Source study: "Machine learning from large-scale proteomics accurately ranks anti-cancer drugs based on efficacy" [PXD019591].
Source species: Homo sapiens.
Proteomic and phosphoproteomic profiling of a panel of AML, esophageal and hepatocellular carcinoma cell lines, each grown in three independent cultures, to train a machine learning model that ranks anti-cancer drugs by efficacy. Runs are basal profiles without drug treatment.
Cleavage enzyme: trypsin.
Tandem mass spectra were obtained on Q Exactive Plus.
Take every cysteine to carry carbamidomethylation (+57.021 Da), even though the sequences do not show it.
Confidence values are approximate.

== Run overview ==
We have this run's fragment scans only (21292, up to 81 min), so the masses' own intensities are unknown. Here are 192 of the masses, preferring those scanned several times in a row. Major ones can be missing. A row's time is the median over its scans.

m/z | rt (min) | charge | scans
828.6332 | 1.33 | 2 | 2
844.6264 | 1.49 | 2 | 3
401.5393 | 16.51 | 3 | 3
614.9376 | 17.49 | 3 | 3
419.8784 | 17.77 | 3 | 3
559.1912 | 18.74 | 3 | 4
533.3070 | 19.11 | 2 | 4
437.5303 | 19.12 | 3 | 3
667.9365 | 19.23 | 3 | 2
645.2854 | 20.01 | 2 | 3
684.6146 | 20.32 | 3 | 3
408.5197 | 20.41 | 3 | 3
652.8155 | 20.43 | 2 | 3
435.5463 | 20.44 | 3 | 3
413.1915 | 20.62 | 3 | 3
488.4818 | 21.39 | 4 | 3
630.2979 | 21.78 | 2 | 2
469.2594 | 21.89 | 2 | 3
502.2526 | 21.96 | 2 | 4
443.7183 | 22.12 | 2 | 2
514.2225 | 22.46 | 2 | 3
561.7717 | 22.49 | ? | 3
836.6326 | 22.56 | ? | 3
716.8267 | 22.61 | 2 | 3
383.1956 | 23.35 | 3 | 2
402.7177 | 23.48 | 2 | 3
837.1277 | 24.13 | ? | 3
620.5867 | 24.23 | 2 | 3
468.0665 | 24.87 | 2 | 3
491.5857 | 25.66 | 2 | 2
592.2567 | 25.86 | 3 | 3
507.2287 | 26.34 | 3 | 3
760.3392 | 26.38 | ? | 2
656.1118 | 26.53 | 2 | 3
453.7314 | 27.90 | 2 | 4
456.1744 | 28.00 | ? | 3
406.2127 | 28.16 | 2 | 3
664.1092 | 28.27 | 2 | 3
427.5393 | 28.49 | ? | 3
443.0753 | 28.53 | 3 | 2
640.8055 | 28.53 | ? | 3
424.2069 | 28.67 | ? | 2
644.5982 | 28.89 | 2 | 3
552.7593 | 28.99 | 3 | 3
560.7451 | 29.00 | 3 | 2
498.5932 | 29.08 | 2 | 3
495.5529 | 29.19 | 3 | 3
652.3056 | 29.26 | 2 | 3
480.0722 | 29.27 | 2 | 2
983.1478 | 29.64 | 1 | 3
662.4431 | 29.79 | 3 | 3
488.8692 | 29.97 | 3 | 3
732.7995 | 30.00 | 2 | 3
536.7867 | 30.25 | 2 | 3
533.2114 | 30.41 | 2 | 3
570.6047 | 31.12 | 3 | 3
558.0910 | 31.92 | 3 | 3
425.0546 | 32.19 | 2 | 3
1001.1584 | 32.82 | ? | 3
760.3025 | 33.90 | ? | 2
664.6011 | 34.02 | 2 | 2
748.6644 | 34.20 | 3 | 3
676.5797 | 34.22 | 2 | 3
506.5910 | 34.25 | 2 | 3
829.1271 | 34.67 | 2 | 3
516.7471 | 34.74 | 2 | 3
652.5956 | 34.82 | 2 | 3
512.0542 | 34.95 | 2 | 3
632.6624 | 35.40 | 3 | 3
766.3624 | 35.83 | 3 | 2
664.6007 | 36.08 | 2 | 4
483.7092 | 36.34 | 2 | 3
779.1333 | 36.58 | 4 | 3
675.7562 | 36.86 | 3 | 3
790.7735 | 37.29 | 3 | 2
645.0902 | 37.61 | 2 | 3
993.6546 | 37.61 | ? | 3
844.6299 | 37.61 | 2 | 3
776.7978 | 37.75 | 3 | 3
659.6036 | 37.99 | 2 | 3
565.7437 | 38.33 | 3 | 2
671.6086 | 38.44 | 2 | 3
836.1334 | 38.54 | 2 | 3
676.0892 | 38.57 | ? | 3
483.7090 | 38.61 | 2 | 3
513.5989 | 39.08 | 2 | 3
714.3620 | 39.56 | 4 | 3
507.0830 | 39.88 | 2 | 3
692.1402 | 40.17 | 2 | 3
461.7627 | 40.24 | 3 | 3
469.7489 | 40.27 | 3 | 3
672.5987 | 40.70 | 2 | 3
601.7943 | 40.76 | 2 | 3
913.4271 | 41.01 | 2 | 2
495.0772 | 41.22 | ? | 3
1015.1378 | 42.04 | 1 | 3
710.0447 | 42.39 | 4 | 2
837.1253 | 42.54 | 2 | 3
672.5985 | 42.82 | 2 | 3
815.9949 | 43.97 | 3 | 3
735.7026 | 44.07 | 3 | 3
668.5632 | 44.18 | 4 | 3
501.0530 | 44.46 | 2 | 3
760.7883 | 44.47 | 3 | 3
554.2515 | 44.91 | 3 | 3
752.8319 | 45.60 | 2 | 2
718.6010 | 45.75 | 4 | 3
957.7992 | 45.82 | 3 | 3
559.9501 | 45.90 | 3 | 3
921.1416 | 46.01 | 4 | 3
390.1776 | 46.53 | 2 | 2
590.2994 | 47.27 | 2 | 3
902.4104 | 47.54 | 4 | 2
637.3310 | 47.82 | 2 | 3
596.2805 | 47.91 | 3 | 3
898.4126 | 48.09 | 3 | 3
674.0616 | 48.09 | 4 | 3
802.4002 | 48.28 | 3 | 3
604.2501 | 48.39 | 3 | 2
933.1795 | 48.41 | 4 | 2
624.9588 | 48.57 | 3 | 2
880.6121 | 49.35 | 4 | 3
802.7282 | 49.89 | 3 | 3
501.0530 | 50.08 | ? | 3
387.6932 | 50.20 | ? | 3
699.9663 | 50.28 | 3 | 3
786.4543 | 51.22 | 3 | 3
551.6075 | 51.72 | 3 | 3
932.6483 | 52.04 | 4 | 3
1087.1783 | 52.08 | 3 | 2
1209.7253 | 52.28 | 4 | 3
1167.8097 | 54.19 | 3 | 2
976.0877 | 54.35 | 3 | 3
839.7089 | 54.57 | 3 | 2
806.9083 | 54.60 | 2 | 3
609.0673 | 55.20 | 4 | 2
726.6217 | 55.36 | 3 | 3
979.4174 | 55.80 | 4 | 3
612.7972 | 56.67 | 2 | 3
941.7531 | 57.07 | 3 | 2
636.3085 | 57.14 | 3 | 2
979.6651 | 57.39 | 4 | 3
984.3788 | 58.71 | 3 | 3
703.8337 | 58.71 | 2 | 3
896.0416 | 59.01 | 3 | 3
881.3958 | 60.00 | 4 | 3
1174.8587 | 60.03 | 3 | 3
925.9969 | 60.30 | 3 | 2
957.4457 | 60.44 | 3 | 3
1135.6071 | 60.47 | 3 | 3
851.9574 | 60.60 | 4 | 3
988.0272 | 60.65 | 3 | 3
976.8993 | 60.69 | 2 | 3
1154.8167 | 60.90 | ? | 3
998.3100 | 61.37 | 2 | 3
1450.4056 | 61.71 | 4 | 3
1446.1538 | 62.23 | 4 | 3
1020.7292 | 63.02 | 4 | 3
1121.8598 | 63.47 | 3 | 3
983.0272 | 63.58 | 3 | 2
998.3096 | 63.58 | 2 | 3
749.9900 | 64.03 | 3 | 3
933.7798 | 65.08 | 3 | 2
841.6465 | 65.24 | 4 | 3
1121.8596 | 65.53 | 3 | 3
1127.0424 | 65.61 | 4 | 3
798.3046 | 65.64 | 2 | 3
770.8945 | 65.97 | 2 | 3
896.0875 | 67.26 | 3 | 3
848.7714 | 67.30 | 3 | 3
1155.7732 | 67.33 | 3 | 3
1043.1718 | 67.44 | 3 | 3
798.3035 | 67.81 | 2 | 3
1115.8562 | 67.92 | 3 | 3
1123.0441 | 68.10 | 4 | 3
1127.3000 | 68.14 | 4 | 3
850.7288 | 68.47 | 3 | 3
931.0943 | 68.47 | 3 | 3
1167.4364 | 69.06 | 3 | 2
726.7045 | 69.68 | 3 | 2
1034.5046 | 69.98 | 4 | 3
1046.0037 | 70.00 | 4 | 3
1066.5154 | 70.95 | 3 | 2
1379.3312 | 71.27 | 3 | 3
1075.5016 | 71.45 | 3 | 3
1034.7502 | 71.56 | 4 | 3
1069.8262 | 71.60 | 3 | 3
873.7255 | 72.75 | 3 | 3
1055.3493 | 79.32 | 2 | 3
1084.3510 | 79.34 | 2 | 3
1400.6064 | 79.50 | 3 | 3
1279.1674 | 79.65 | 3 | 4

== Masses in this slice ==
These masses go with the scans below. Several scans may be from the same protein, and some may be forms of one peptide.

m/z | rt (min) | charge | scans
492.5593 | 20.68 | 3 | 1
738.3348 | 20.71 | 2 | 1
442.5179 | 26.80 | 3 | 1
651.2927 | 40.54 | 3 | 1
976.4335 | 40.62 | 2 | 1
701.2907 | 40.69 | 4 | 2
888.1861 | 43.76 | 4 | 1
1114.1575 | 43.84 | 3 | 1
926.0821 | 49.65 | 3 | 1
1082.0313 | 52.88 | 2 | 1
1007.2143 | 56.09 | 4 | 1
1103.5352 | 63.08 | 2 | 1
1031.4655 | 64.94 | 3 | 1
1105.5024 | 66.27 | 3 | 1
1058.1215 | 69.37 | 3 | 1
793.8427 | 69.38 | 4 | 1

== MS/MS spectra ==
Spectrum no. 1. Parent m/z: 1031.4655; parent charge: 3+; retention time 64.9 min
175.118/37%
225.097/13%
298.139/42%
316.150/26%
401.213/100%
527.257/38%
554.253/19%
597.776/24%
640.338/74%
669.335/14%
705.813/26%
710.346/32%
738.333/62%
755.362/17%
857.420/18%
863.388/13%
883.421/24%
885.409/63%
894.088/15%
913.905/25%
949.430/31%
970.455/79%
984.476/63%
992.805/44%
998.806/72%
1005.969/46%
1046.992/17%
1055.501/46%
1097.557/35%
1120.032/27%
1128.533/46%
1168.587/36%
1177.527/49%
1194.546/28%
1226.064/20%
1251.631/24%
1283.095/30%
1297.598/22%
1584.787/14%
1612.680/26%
Fragment matches: 175.118 -> y1 | 225.097 -> internal-SH | 298.139 -> b3-H2O | 316.150 -> b3 | 401.213 -> y3 | 527.257 -> y5-H3PO4 | 597.776 -> y11-H3PO4++ | 640.338 -> y6-H3PO4 | 705.813 -> y13-H3PO4++ | 710.346 -> a7 | 738.333 -> b7 | 755.362 -> y7-H3PO4 | 863.388 -> y16-H3PO4++ | 883.421 -> y8-H3PO4 | 885.409 -> b8 | 913.905 -> y17-H3PO4++ | 949.430 -> y18-H3PO4++ | 970.455 -> y9-H3PO4 | 984.476 -> b9 | 998.806 -> prec-H3PO4+++ | 1005.969 -> y19-H3PO4++ | 1055.501 -> y20-H3PO4++ | 1097.557 -> b10 | 1168.587 -> b11 | 1194.546 -> y11-H3PO4 | 1226.064 -> b23-NH3++ | 1251.631 -> b12-H2O | 1297.598 -> b25-H3PO4++ | 1584.787 -> b15 | 1612.680 -> y15-H3PO4
Best candidate: DSLLDGHFVLATLSDTDSHSQDLGS(ph)PER
Estimated confidence: 0.99
Source protein: Cell cycle checkpoint control protein RAD9A (RAD9A, Q99638)

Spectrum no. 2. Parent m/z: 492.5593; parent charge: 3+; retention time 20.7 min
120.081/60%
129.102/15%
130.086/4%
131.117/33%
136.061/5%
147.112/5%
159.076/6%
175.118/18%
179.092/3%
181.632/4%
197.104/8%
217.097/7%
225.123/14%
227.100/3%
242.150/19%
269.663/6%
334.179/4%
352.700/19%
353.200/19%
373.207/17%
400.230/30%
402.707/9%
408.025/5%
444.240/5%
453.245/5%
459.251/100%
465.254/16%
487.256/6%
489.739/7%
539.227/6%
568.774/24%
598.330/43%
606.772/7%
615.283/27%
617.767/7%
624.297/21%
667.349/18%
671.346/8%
Fragment matches: 175.118 -> y1 | 225.123 -> b2-NH3 | 242.150 -> b2 | 334.179 -> y6-H3PO4++ | 400.230 -> y3 | 402.707 -> y7-H3PO4++ | 489.739 -> b10-H3PO4++ | 568.774 -> y11-H3PO4++ | 598.330 -> y5 | 617.767 -> y11++ | 667.349 -> y6-H3PO4
Best candidate: LQSASSHS(ph)PTPQR
Estimated confidence: 0.90
Source protein: Dynamin-2 (DNM2, P50570)

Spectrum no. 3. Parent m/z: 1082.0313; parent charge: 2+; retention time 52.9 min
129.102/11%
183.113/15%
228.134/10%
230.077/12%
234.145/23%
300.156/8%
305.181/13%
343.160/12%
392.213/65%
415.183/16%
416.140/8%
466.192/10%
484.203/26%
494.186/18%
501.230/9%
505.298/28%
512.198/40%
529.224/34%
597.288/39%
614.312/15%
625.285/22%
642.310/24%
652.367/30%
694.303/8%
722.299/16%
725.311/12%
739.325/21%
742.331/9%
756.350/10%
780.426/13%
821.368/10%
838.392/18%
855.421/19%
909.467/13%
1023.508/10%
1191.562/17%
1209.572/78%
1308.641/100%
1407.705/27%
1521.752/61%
Fragment matches: 129.102 -> y1-H2O | 228.134 -> internal-NI | 230.077 -> internal-DN | 234.145 -> y2 | 300.156 -> b3 | 305.181 -> y3 | 343.160 -> internal-DNI | 392.213 -> y4 | 415.183 -> b4 | 416.140 -> internal-GEDN | 501.230 -> a5 | 505.298 -> y5 | 512.198 -> b5-NH3 | 529.224 -> b5 | 614.312 -> a6 | 625.285 -> b6-NH3 | 642.310 -> b6 | 652.367 -> y6 | 739.325 -> b7-NH3 | 756.350 -> b7 | 780.426 -> y7 | 838.392 -> b8-NH3 | 855.421 -> b8 | 909.467 -> y8 | 1023.508 -> y9 | 1191.562 -> y11-H2O | 1209.572 -> y11 | 1308.641 -> y12 | 1407.705 -> y13 | 1521.752 -> y14
Best candidate: LGEDNINVVEGNEQFISASK
Estimated confidence: 0.99
Source protein: Serine protease 1 (PRSS1, P00760, Bos taurus), a common contaminant

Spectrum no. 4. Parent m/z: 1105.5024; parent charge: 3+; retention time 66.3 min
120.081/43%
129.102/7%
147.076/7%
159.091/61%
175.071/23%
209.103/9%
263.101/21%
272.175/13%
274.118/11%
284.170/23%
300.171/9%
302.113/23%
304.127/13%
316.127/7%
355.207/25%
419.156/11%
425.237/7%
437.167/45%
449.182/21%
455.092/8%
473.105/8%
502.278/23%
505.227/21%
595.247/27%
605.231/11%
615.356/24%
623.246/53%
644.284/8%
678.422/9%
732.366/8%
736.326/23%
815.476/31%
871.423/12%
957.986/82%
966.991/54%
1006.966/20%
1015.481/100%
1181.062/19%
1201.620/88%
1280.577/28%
Fragment matches: 120.081 -> immonium F | 129.102 -> y1-H2O | 147.076 -> a2 | 159.091 -> immonium W | 175.071 -> b2 | 209.103 -> internal-AH | 263.101 -> internal-FD | 272.175 -> internal-WL-CO | 274.118 -> internal-DW-CO | 284.170 -> y2 | 300.171 -> internal-WL | 302.113 -> internal-DW | 304.127 -> b3-H2O | 355.207 -> y3 | 419.156 -> b4-H2O | 425.237 -> internal-DPLV | 437.167 -> b4 | 449.182 -> internal-FDW | 502.278 -> y4 | 595.247 -> a5 | 605.231 -> b5-H2O | 615.356 -> y5 | 623.246 -> b5 | 736.326 -> b6 | 815.476 -> y7 | 966.991 -> y18-H3PO4++ | 1006.966 -> y18-H2O++ | 1201.620 -> y11
Best candidate: SSFDWLTGSSTDPLVDHTS(ph)PSSDSLLFAHK
Estimated confidence: 0.80
Could also be: SSFDWLTGSSTDPLVDHT(ph)SPSSDSLLFAHK (0.10)
Source protein: DNA-dependent protein kinase catalytic subunit (PRKDC, P78527)

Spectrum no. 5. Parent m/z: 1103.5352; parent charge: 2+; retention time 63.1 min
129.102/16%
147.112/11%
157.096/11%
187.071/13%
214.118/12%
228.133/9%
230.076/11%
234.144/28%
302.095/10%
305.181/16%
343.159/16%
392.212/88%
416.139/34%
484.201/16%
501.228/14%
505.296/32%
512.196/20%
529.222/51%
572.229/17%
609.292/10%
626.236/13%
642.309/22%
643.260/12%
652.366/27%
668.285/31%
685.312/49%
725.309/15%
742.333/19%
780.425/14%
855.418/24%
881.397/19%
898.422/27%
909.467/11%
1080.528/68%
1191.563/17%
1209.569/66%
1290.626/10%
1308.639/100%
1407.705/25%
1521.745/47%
Compared with scan 3, this peptide measures about 43.01 Da heavier. The peaks in common include that scan's y5, y6, y7, y8, y11, y12, y13 and y14. Moved by the same mass: that scan's b3 to 343.159, b5 to 572.229, b6 to 685.312, b8 to 898.422.
Fragment matches: 129.102 -> a1 | 147.112 -> y1 | 157.096 -> b1 | 187.071 -> internal-GE | 214.118 -> b2 | 228.133 -> internal-NI | 230.076 -> internal-DN | 234.144 -> y2 | 302.095 -> internal-GED | 305.181 -> y3 | 343.159 -> b3 | 392.212 -> y4 | 416.139 -> internal-GEDN | 505.296 -> y5 | 572.229 -> b5 | 652.366 -> y6 | 668.285 -> b6-NH3 | 685.312 -> b6 | 780.425 -> y7 | 881.397 -> b8-NH3 | 898.422 -> b8 | 909.467 -> y8 | 1080.528 -> y10 | 1191.563 -> y11-H2O | 1209.569 -> y11 | 1290.626 -> y12-H2O | 1308.639 -> y12 | 1407.705 -> y13 | 1521.745 -> y14
Best candidate: (carb)-LGEDNINVVEGNEQFISASK
Estimated confidence: 0.70
Could also be: another sequence or form (0.30)
Source protein: Serine protease 1 (PRSS1, P00760, Bos taurus), a common contaminant, if the peptide is right

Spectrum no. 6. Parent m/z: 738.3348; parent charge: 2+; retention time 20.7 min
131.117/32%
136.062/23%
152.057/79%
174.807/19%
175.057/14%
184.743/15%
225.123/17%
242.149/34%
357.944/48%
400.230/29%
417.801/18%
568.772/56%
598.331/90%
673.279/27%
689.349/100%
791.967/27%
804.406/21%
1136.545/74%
Same neutral mass as scan 2, in a different charge state and at about the same time. The peaks in common include scan 2's b2, y3 and y5.
Fragment matches: 225.123 -> b2-NH3 | 242.149 -> b2 | 400.230 -> y3 | 568.772 -> y11-H3PO4++ | 598.331 -> y5 | 673.279 -> y12-NH3++ | 689.349 -> prec-H3PO4++ | 804.406 -> y7-H3PO4 | 1136.545 -> y11-H3PO4
Best candidate: LQSASSHS(ph)PTPQR
Estimated confidence: 0.80
Could also be: another sequence or form (0.20)
Source protein: Dynamin-2 (DNM2, P50570), if the peptide is right

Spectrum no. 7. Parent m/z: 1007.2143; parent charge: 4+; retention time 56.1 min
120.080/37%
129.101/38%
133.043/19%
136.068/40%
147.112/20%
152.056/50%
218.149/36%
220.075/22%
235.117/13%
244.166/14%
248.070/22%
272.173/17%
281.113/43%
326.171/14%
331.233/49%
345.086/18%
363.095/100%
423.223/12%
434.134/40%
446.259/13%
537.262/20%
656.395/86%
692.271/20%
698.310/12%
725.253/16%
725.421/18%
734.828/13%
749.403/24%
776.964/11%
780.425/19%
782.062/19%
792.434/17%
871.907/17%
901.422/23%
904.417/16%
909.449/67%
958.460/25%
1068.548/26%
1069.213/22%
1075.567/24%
Fragment matches: 129.101 -> y1-H2O | 133.043 -> a1 | 147.112 -> y1 | 218.149 -> y2 | 220.075 -> a2 | 235.117 -> internal-PH | 248.070 -> b2 | 326.171 -> internal-PLD | 331.233 -> y3 | 345.086 -> b3-H2O | 363.095 -> b3 | 423.223 -> internal-PPLD | 434.134 -> b4 | 446.259 -> y4 | 656.395 -> y6 | 692.271 -> b13++ | 725.253 -> b7 | 725.421 -> y7-H3PO4 | 782.062 -> y21+++
Best candidate: CSDAAGYPHATHDLEGPPLDAYSIQGQHTIS(ph)PLDLAK
Estimated confidence: 0.85
Could also be: another sequence or form (0.15)
Source protein: Poly(rC)-binding protein 1 (PCBP1, Q15365)

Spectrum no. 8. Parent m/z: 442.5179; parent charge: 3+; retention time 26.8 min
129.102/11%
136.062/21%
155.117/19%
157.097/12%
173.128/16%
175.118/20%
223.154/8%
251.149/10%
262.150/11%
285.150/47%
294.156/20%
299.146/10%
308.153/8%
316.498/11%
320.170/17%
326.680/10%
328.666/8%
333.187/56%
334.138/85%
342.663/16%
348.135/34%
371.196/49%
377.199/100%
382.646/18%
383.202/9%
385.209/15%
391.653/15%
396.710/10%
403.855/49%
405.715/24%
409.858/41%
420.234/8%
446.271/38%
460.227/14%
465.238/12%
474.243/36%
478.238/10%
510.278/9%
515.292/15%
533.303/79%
Fragment matches: 175.118 -> y1 | 262.150 -> y2 | 320.170 -> b3-H3PO4 | 326.680 -> y6-H2O++ | 333.187 -> y3 | 348.135 -> b6-H3PO4++ | 391.653 -> b7-H3PO4++ | 405.715 -> y8-H3PO4++ | 409.858 -> prec-H3PO4+++ | 446.271 -> y4 | 474.243 -> y9-H3PO4++ | 515.292 -> y5-H2O | 533.303 -> y5
Best candidate: S(ph)LHS(ph)AHSLASR
Estimated confidence: 0.85
Could also be: S(ph)LHSAHS(ph)LASR (0.10)
Source protein: Protein transport protein Sec16A (SEC16A, O15027)

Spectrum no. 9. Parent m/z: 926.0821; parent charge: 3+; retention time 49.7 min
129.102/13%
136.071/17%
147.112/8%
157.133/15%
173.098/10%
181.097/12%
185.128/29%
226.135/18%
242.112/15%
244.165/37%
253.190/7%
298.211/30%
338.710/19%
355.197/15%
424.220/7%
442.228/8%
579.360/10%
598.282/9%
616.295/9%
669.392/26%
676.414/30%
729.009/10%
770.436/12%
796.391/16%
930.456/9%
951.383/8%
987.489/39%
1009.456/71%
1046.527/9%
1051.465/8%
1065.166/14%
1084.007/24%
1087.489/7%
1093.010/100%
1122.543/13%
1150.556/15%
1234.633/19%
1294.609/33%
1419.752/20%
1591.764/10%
Fragment matches: 129.102 -> y1-H2O | 147.112 -> y1 | 242.112 -> b3-H2O | 244.165 -> y2 | 355.197 -> b4-H2O | 442.228 -> b5-H2O | 616.295 -> b7-H3PO4 | 669.392 -> y6 | 770.436 -> y7 | 796.391 -> y15++ | 987.489 -> y9 | 1087.489 -> b12-H3PO4 | 1150.556 -> y10 | 1294.609 -> y12 | 1591.764 -> y15
Best candidate: TASISSS(ph)PSEGTPTVGSYGCTPQSLPK
Estimated confidence: 0.45
Could also be: TAS(ph)ISSSPSEGTPTVGSYGCTPQSLPK (0.10); T(ph)ASISSSPSEGTPTVGSYGCTPQSLPK (0.10); TASISSSPS(ph)EGTPTVGSYGCTPQSLPK (0.10); another sequence or form (0.25)
Source protein: La-related protein 1 (LARP1, Q6PKG0), if the peptide is right

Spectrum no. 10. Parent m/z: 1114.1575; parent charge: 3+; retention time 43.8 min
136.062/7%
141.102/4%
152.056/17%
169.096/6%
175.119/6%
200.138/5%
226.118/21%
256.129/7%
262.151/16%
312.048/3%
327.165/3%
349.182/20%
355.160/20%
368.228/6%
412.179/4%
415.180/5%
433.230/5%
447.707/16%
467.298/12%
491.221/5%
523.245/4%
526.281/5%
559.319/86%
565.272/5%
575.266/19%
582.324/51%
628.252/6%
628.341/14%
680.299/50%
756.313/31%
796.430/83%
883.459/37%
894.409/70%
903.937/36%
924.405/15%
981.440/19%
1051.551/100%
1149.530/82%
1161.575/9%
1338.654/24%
Fragment matches: 141.102 -> internal-PA-CO | 169.096 -> internal-PA | 175.119 -> y1 | 200.138 -> b2 | 226.118 -> internal-PQ | 256.129 -> internal-SPA | 262.151 -> y2 | 327.165 -> internal-ASPA | 349.182 -> y3 | 355.160 -> internal-PQE | 368.228 -> b4-H3PO4 | 412.179 -> internal-PQEG | 415.180 -> internal-PSTE | 447.707 -> y8++ | 467.298 -> b5-H3PO4 | 491.221 -> y9++ | 526.281 -> y11-H3PO4++ | 559.319 -> y5 | 565.272 -> b5 | 575.266 -> y11++ | 582.324 -> b6-H3PO4 | 628.252 -> internal-PQEGSE | 628.341 -> y6-H3PO4 | 680.299 -> b6 | 796.430 -> y8-H3PO4 | 883.459 -> y9-H3PO4 | 894.409 -> y8 | 903.937 -> y18-H3PO4++ | 924.405 -> b18++ | 981.440 -> y9 | 1051.551 -> y11-H3PO4 | 1149.530 -> y11 | 1338.654 -> b14-H3PO4
Best candidate: KAS(ph)VVDPSTESSPAPQEGSEQPASPAS(ph)PLSSR
Estimated confidence: 0.90
Source protein: TBC1 domain family member 9B (TBC1D9B, Q66K14)

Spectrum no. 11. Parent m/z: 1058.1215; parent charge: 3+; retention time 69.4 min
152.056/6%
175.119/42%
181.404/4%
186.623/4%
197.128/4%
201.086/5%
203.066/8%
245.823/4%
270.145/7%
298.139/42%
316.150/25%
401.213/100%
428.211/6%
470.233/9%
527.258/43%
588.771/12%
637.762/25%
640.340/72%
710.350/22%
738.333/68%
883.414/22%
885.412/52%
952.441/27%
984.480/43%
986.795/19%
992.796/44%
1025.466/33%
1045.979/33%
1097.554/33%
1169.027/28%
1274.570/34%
Fragment matches: 175.119 -> y1 | 203.066 -> b2 | 298.139 -> b3-H2O | 316.150 -> b3 | 401.213 -> y3 | 470.233 -> y4-H3PO4 | 527.258 -> y5-H3PO4 | 637.762 -> y11-H3PO4++ | 640.340 -> y6-H3PO4 | 710.350 -> a7 | 738.333 -> b7 | 883.414 -> y8-H3PO4 | 885.412 -> b8 | 984.480 -> b9 | 1025.466 -> prec-H3PO4+++ | 1097.554 -> b10 | 1169.027 -> b22-H3PO4++ | 1274.570 -> b23++
Best candidate: DSLLDGHFVLATLSDTDS(ph)HSQDLGS(ph)PER
Estimated confidence: 0.50
Could also be: DSLLDGHFVLATLSDTDSHS(ph)QDLGS(ph)PER (0.35); another sequence or form (0.15)
Source protein: Cell cycle checkpoint control protein RAD9A (RAD9A, Q99638)

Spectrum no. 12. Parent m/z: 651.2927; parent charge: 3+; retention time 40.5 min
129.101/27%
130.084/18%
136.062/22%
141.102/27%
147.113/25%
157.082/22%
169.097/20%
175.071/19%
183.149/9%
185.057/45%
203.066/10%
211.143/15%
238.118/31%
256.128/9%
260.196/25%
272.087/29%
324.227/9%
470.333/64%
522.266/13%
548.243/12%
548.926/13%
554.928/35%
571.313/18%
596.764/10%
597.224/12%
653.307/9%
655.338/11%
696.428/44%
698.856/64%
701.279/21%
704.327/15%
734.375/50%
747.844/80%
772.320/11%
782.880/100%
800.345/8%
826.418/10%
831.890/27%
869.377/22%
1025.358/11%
Fragment matches: 129.101 -> y1-H2O | 130.084 -> y1-NH3 | 141.102 -> internal-PA-CO | 147.113 -> y1 | 169.097 -> internal-PA | 175.071 -> a2 | 183.149 -> internal-PL-CO | 185.057 -> b2-H2O | 203.066 -> b2 | 211.143 -> internal-PL | 238.118 -> internal-SPA-H2O | 256.128 -> internal-SPA | 260.196 -> y2 | 272.087 -> b3-H2O | 324.227 -> internal-PLL | 470.333 -> y4 | 554.928 -> y15+++ | 655.338 -> y12-H3PO4++ | 696.428 -> y6 | 698.856 -> y13-H3PO4++ | 704.327 -> y12++ | 734.375 -> y14-H3PO4++ | 747.844 -> y13++ | 826.418 -> y16-H3PO4++ | 831.890 -> y15++
Best candidate: DSSPASGTDRDS(ph)PEPLLK
Estimated confidence: 0.90
Could also be: DSSPASGT(ph)DRDSPEPLLK (0.10)
Source protein: Homeobox protein HMX3 (HMX3, A6NHT5)

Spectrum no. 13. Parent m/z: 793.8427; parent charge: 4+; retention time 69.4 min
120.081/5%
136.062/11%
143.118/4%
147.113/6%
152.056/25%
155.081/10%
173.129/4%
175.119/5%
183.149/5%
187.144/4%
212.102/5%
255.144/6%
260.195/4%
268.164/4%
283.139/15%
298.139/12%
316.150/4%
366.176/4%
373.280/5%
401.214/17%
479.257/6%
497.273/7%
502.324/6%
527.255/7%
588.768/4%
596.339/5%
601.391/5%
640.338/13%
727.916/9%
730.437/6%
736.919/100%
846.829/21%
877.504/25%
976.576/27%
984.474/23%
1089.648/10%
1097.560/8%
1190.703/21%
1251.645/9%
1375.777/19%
Fragment matches: 120.081 -> immonium F | 175.119 -> y1 | 298.139 -> b3-H2O | 316.150 -> b3 | 401.214 -> y3 | 527.255 -> y5-H3PO4 | 640.338 -> y6-H3PO4 | 846.829 -> y15-H3PO4++ | 984.474 -> b9 | 1097.560 -> b10 | 1251.645 -> b12-H2O
Best candidate: DSLLDGHFVLATLS(ph)DTDSHSQDLGS(ph)PER
Estimated confidence: 0.25
Could also be: DSLLDGHFVLATLSDTDSHS(ph)QDLGS(ph)PER (0.25); DSLLDGHFVLATLSDTDS(ph)HSQDLGS(ph)PER (0.25); DSLLDGHFVLATLSDT(ph)DSHSQDLGS(ph)PER (0.10)
Source protein: Cell cycle checkpoint control protein RAD9A (RAD9A, Q99638)

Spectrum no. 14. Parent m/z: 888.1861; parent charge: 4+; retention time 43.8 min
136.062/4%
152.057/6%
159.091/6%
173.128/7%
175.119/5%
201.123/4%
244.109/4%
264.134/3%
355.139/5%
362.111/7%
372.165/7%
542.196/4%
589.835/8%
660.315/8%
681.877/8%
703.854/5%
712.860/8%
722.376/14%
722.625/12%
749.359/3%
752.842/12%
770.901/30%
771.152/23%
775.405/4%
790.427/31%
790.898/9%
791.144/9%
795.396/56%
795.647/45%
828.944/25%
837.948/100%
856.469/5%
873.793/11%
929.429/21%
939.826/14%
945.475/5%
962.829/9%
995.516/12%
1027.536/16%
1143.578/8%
Fragment matches: 159.091 -> immonium W | 175.119 -> y1 | 244.109 -> b2 | 355.139 -> b3-NH3 | 362.111 -> internal-PPS(ph) | 372.165 -> b3 | 589.835 -> y10++ | 681.877 -> y12++ | 795.396 -> y29++++ | 795.647 -> y29++++ isotope | 828.944 -> y15-H2O++ | 837.948 -> y15++ | 856.469 -> y7 | 873.793 -> y24+++ | 939.826 -> y26+++
Best candidate: WGQPPS(ph)PTPVPRPPDADPNTPSPKPLEGRPER
Estimated confidence: 0.55
Could also be: WGQPPSPT(ph)PVPRPPDADPNTPSPKPLEGRPER (0.30); another sequence or form (0.15)
Source protein: Chromodomain-helicase-DNA-binding protein 4 (CHD4, Q14839)

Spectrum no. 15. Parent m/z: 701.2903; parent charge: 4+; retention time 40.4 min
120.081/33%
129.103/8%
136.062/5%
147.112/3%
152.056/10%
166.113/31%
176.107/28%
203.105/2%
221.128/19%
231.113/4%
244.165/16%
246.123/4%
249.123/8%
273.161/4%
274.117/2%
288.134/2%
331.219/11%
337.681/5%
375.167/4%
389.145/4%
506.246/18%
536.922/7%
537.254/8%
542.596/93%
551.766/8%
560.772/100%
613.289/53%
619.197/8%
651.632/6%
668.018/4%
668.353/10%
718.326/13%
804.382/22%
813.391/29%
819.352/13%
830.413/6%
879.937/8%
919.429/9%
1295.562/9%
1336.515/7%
Fragment matches: 120.081 -> immonium F | 166.113 -> y2++ | 221.128 -> a2 | 231.113 -> b2-H2O | 249.123 -> b2 | 273.161 -> y4++ | 288.134 -> b3-H2O | 331.219 -> y2 | 337.681 -> y5++ | 375.167 -> b4-H3PO4 | 506.246 -> internal-DPHR | 542.596 -> y13+++ | 551.766 -> y9-H2O++ | 560.772 -> y9++ | 613.289 -> y15+++ | 651.632 -> y16+++ | 718.326 -> internal-PDPHRD | 804.382 -> y13-H2O++ | 813.391 -> y13++ | 919.429 -> y15++
Best candidate: FTGS(ph)FDDDPDPHRDPYGEEVDRR
Estimated confidence: 0.80
Could also be: FT(ph)GSFDDDPDPHRDPYGEEVDRR (0.05)
Source protein: Protein transport protein Sec16A (SEC16A, O15027)

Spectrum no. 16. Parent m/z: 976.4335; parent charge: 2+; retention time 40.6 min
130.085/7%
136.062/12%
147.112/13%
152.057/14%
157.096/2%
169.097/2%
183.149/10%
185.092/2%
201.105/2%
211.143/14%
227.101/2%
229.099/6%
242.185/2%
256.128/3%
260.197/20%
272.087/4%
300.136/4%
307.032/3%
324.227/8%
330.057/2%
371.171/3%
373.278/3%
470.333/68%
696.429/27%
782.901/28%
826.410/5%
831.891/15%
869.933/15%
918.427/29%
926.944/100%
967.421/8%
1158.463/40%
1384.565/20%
The same neutral mass as scan 12, at another charge and at about the same time. Shared peaks include that scan's y1, y2, y4, y6 and y15++.
Fragment matches: 130.085 -> y1-NH3 | 147.112 -> y1 | 157.096 -> internal-SP-CO | 169.097 -> internal-PA | 183.149 -> internal-PL-CO | 185.092 -> internal-SP | 211.143 -> internal-PL | 227.101 -> internal-PE | 242.185 -> y2-H2O | 256.128 -> internal-SPA | 260.197 -> y2 | 272.087 -> b3-H2O | 324.227 -> internal-PLL | 373.278 -> y3 | 470.333 -> y4 | 696.429 -> y6 | 782.901 -> y15-H3PO4++ | 826.410 -> y16-H3PO4++ | 831.891 -> y15++ | 869.933 -> y17-H3PO4++ | 967.421 -> prec-H2O++ | 1158.463 -> b12-H3PO4 | 1384.565 -> b14-H3PO4
Best candidate: DSSPASGTDRDS(ph)PEPLLK
Estimated confidence: 0.80
Could also be: another sequence or form (0.20)
Source protein: Homeobox protein HMX3 (HMX3, A6NHT5), if the peptide is right

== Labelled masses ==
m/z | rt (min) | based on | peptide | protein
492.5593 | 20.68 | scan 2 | LQSASSHS(ph)PTPQR | DNM2
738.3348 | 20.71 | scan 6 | LQSASSHS(ph)PTPQR (uncertain) | DNM2, if the peptide is right
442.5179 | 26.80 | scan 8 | S(ph)LHS(ph)AHSLASR (site uncertain) | SEC16A
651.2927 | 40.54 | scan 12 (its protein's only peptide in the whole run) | DSSPASGTDRDS(ph)PEPLLK (site uncertain) | HMX3 (rests on one peptide)
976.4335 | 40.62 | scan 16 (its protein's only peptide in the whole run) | DSSPASGTDRDS(ph)PEPLLK (uncertain) | HMX3, if the peptide is right (rests on one peptide)
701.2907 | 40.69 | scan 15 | FTGS(ph)FDDDPDPHRDPYGEEVDRR (site uncertain) | SEC16A
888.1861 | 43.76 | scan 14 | WGQPPS(ph)PTPVPRPPDADPNTPSPKPLEGRPER (site uncertain) | CHD4
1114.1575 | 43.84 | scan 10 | KAS(ph)VVDPSTESSPAPQEGSEQPASPAS(ph)PLSSR | TBC1D9B
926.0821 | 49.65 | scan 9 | TASISSS(ph)PSEGTPTVGSYGCTPQSLPK (only a guess) | LARP1, if the peptide is right
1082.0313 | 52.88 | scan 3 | LGEDNINVVEGNEQFISASK | PRSS1 of Bos taurus, a contaminant
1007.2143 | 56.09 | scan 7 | CSDAAGYPHATHDLEGPPLDAYSIQGQHTIS(ph)PLDLAK | PCBP1
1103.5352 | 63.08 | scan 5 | (carb)-LGEDNINVVEGNEQFISASK (uncertain) | PRSS1 of Bos taurus, a contaminant, if the peptide is right
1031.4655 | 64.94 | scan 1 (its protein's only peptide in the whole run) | DSLLDGHFVLATLSDTDSHSQDLGS(ph)PER | RAD9A (rests on one peptide)
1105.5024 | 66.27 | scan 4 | SSFDWLTGSSTDPLVDHTS(ph)PSSDSLLFAHK (site uncertain) | PRKDC
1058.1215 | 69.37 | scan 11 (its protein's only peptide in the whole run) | DSLLDGHFVLATLSDTDS(ph)HSQDLGS(ph)PER (site uncertain) | RAD9A (rests on one peptide)
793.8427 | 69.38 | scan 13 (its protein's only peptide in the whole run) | DSLLDGHFVLATLS(ph)DTDSHSQDLGS(ph)PER (site uncertain) | RAD9A (rests on one peptide)

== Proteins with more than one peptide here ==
- Scans 8 and 15: 2 peptides of Protein transport protein Sec16A (SEC16A, O15027). These scans cover residues 1324-1346 and 1356-1366 of its 2357 residues.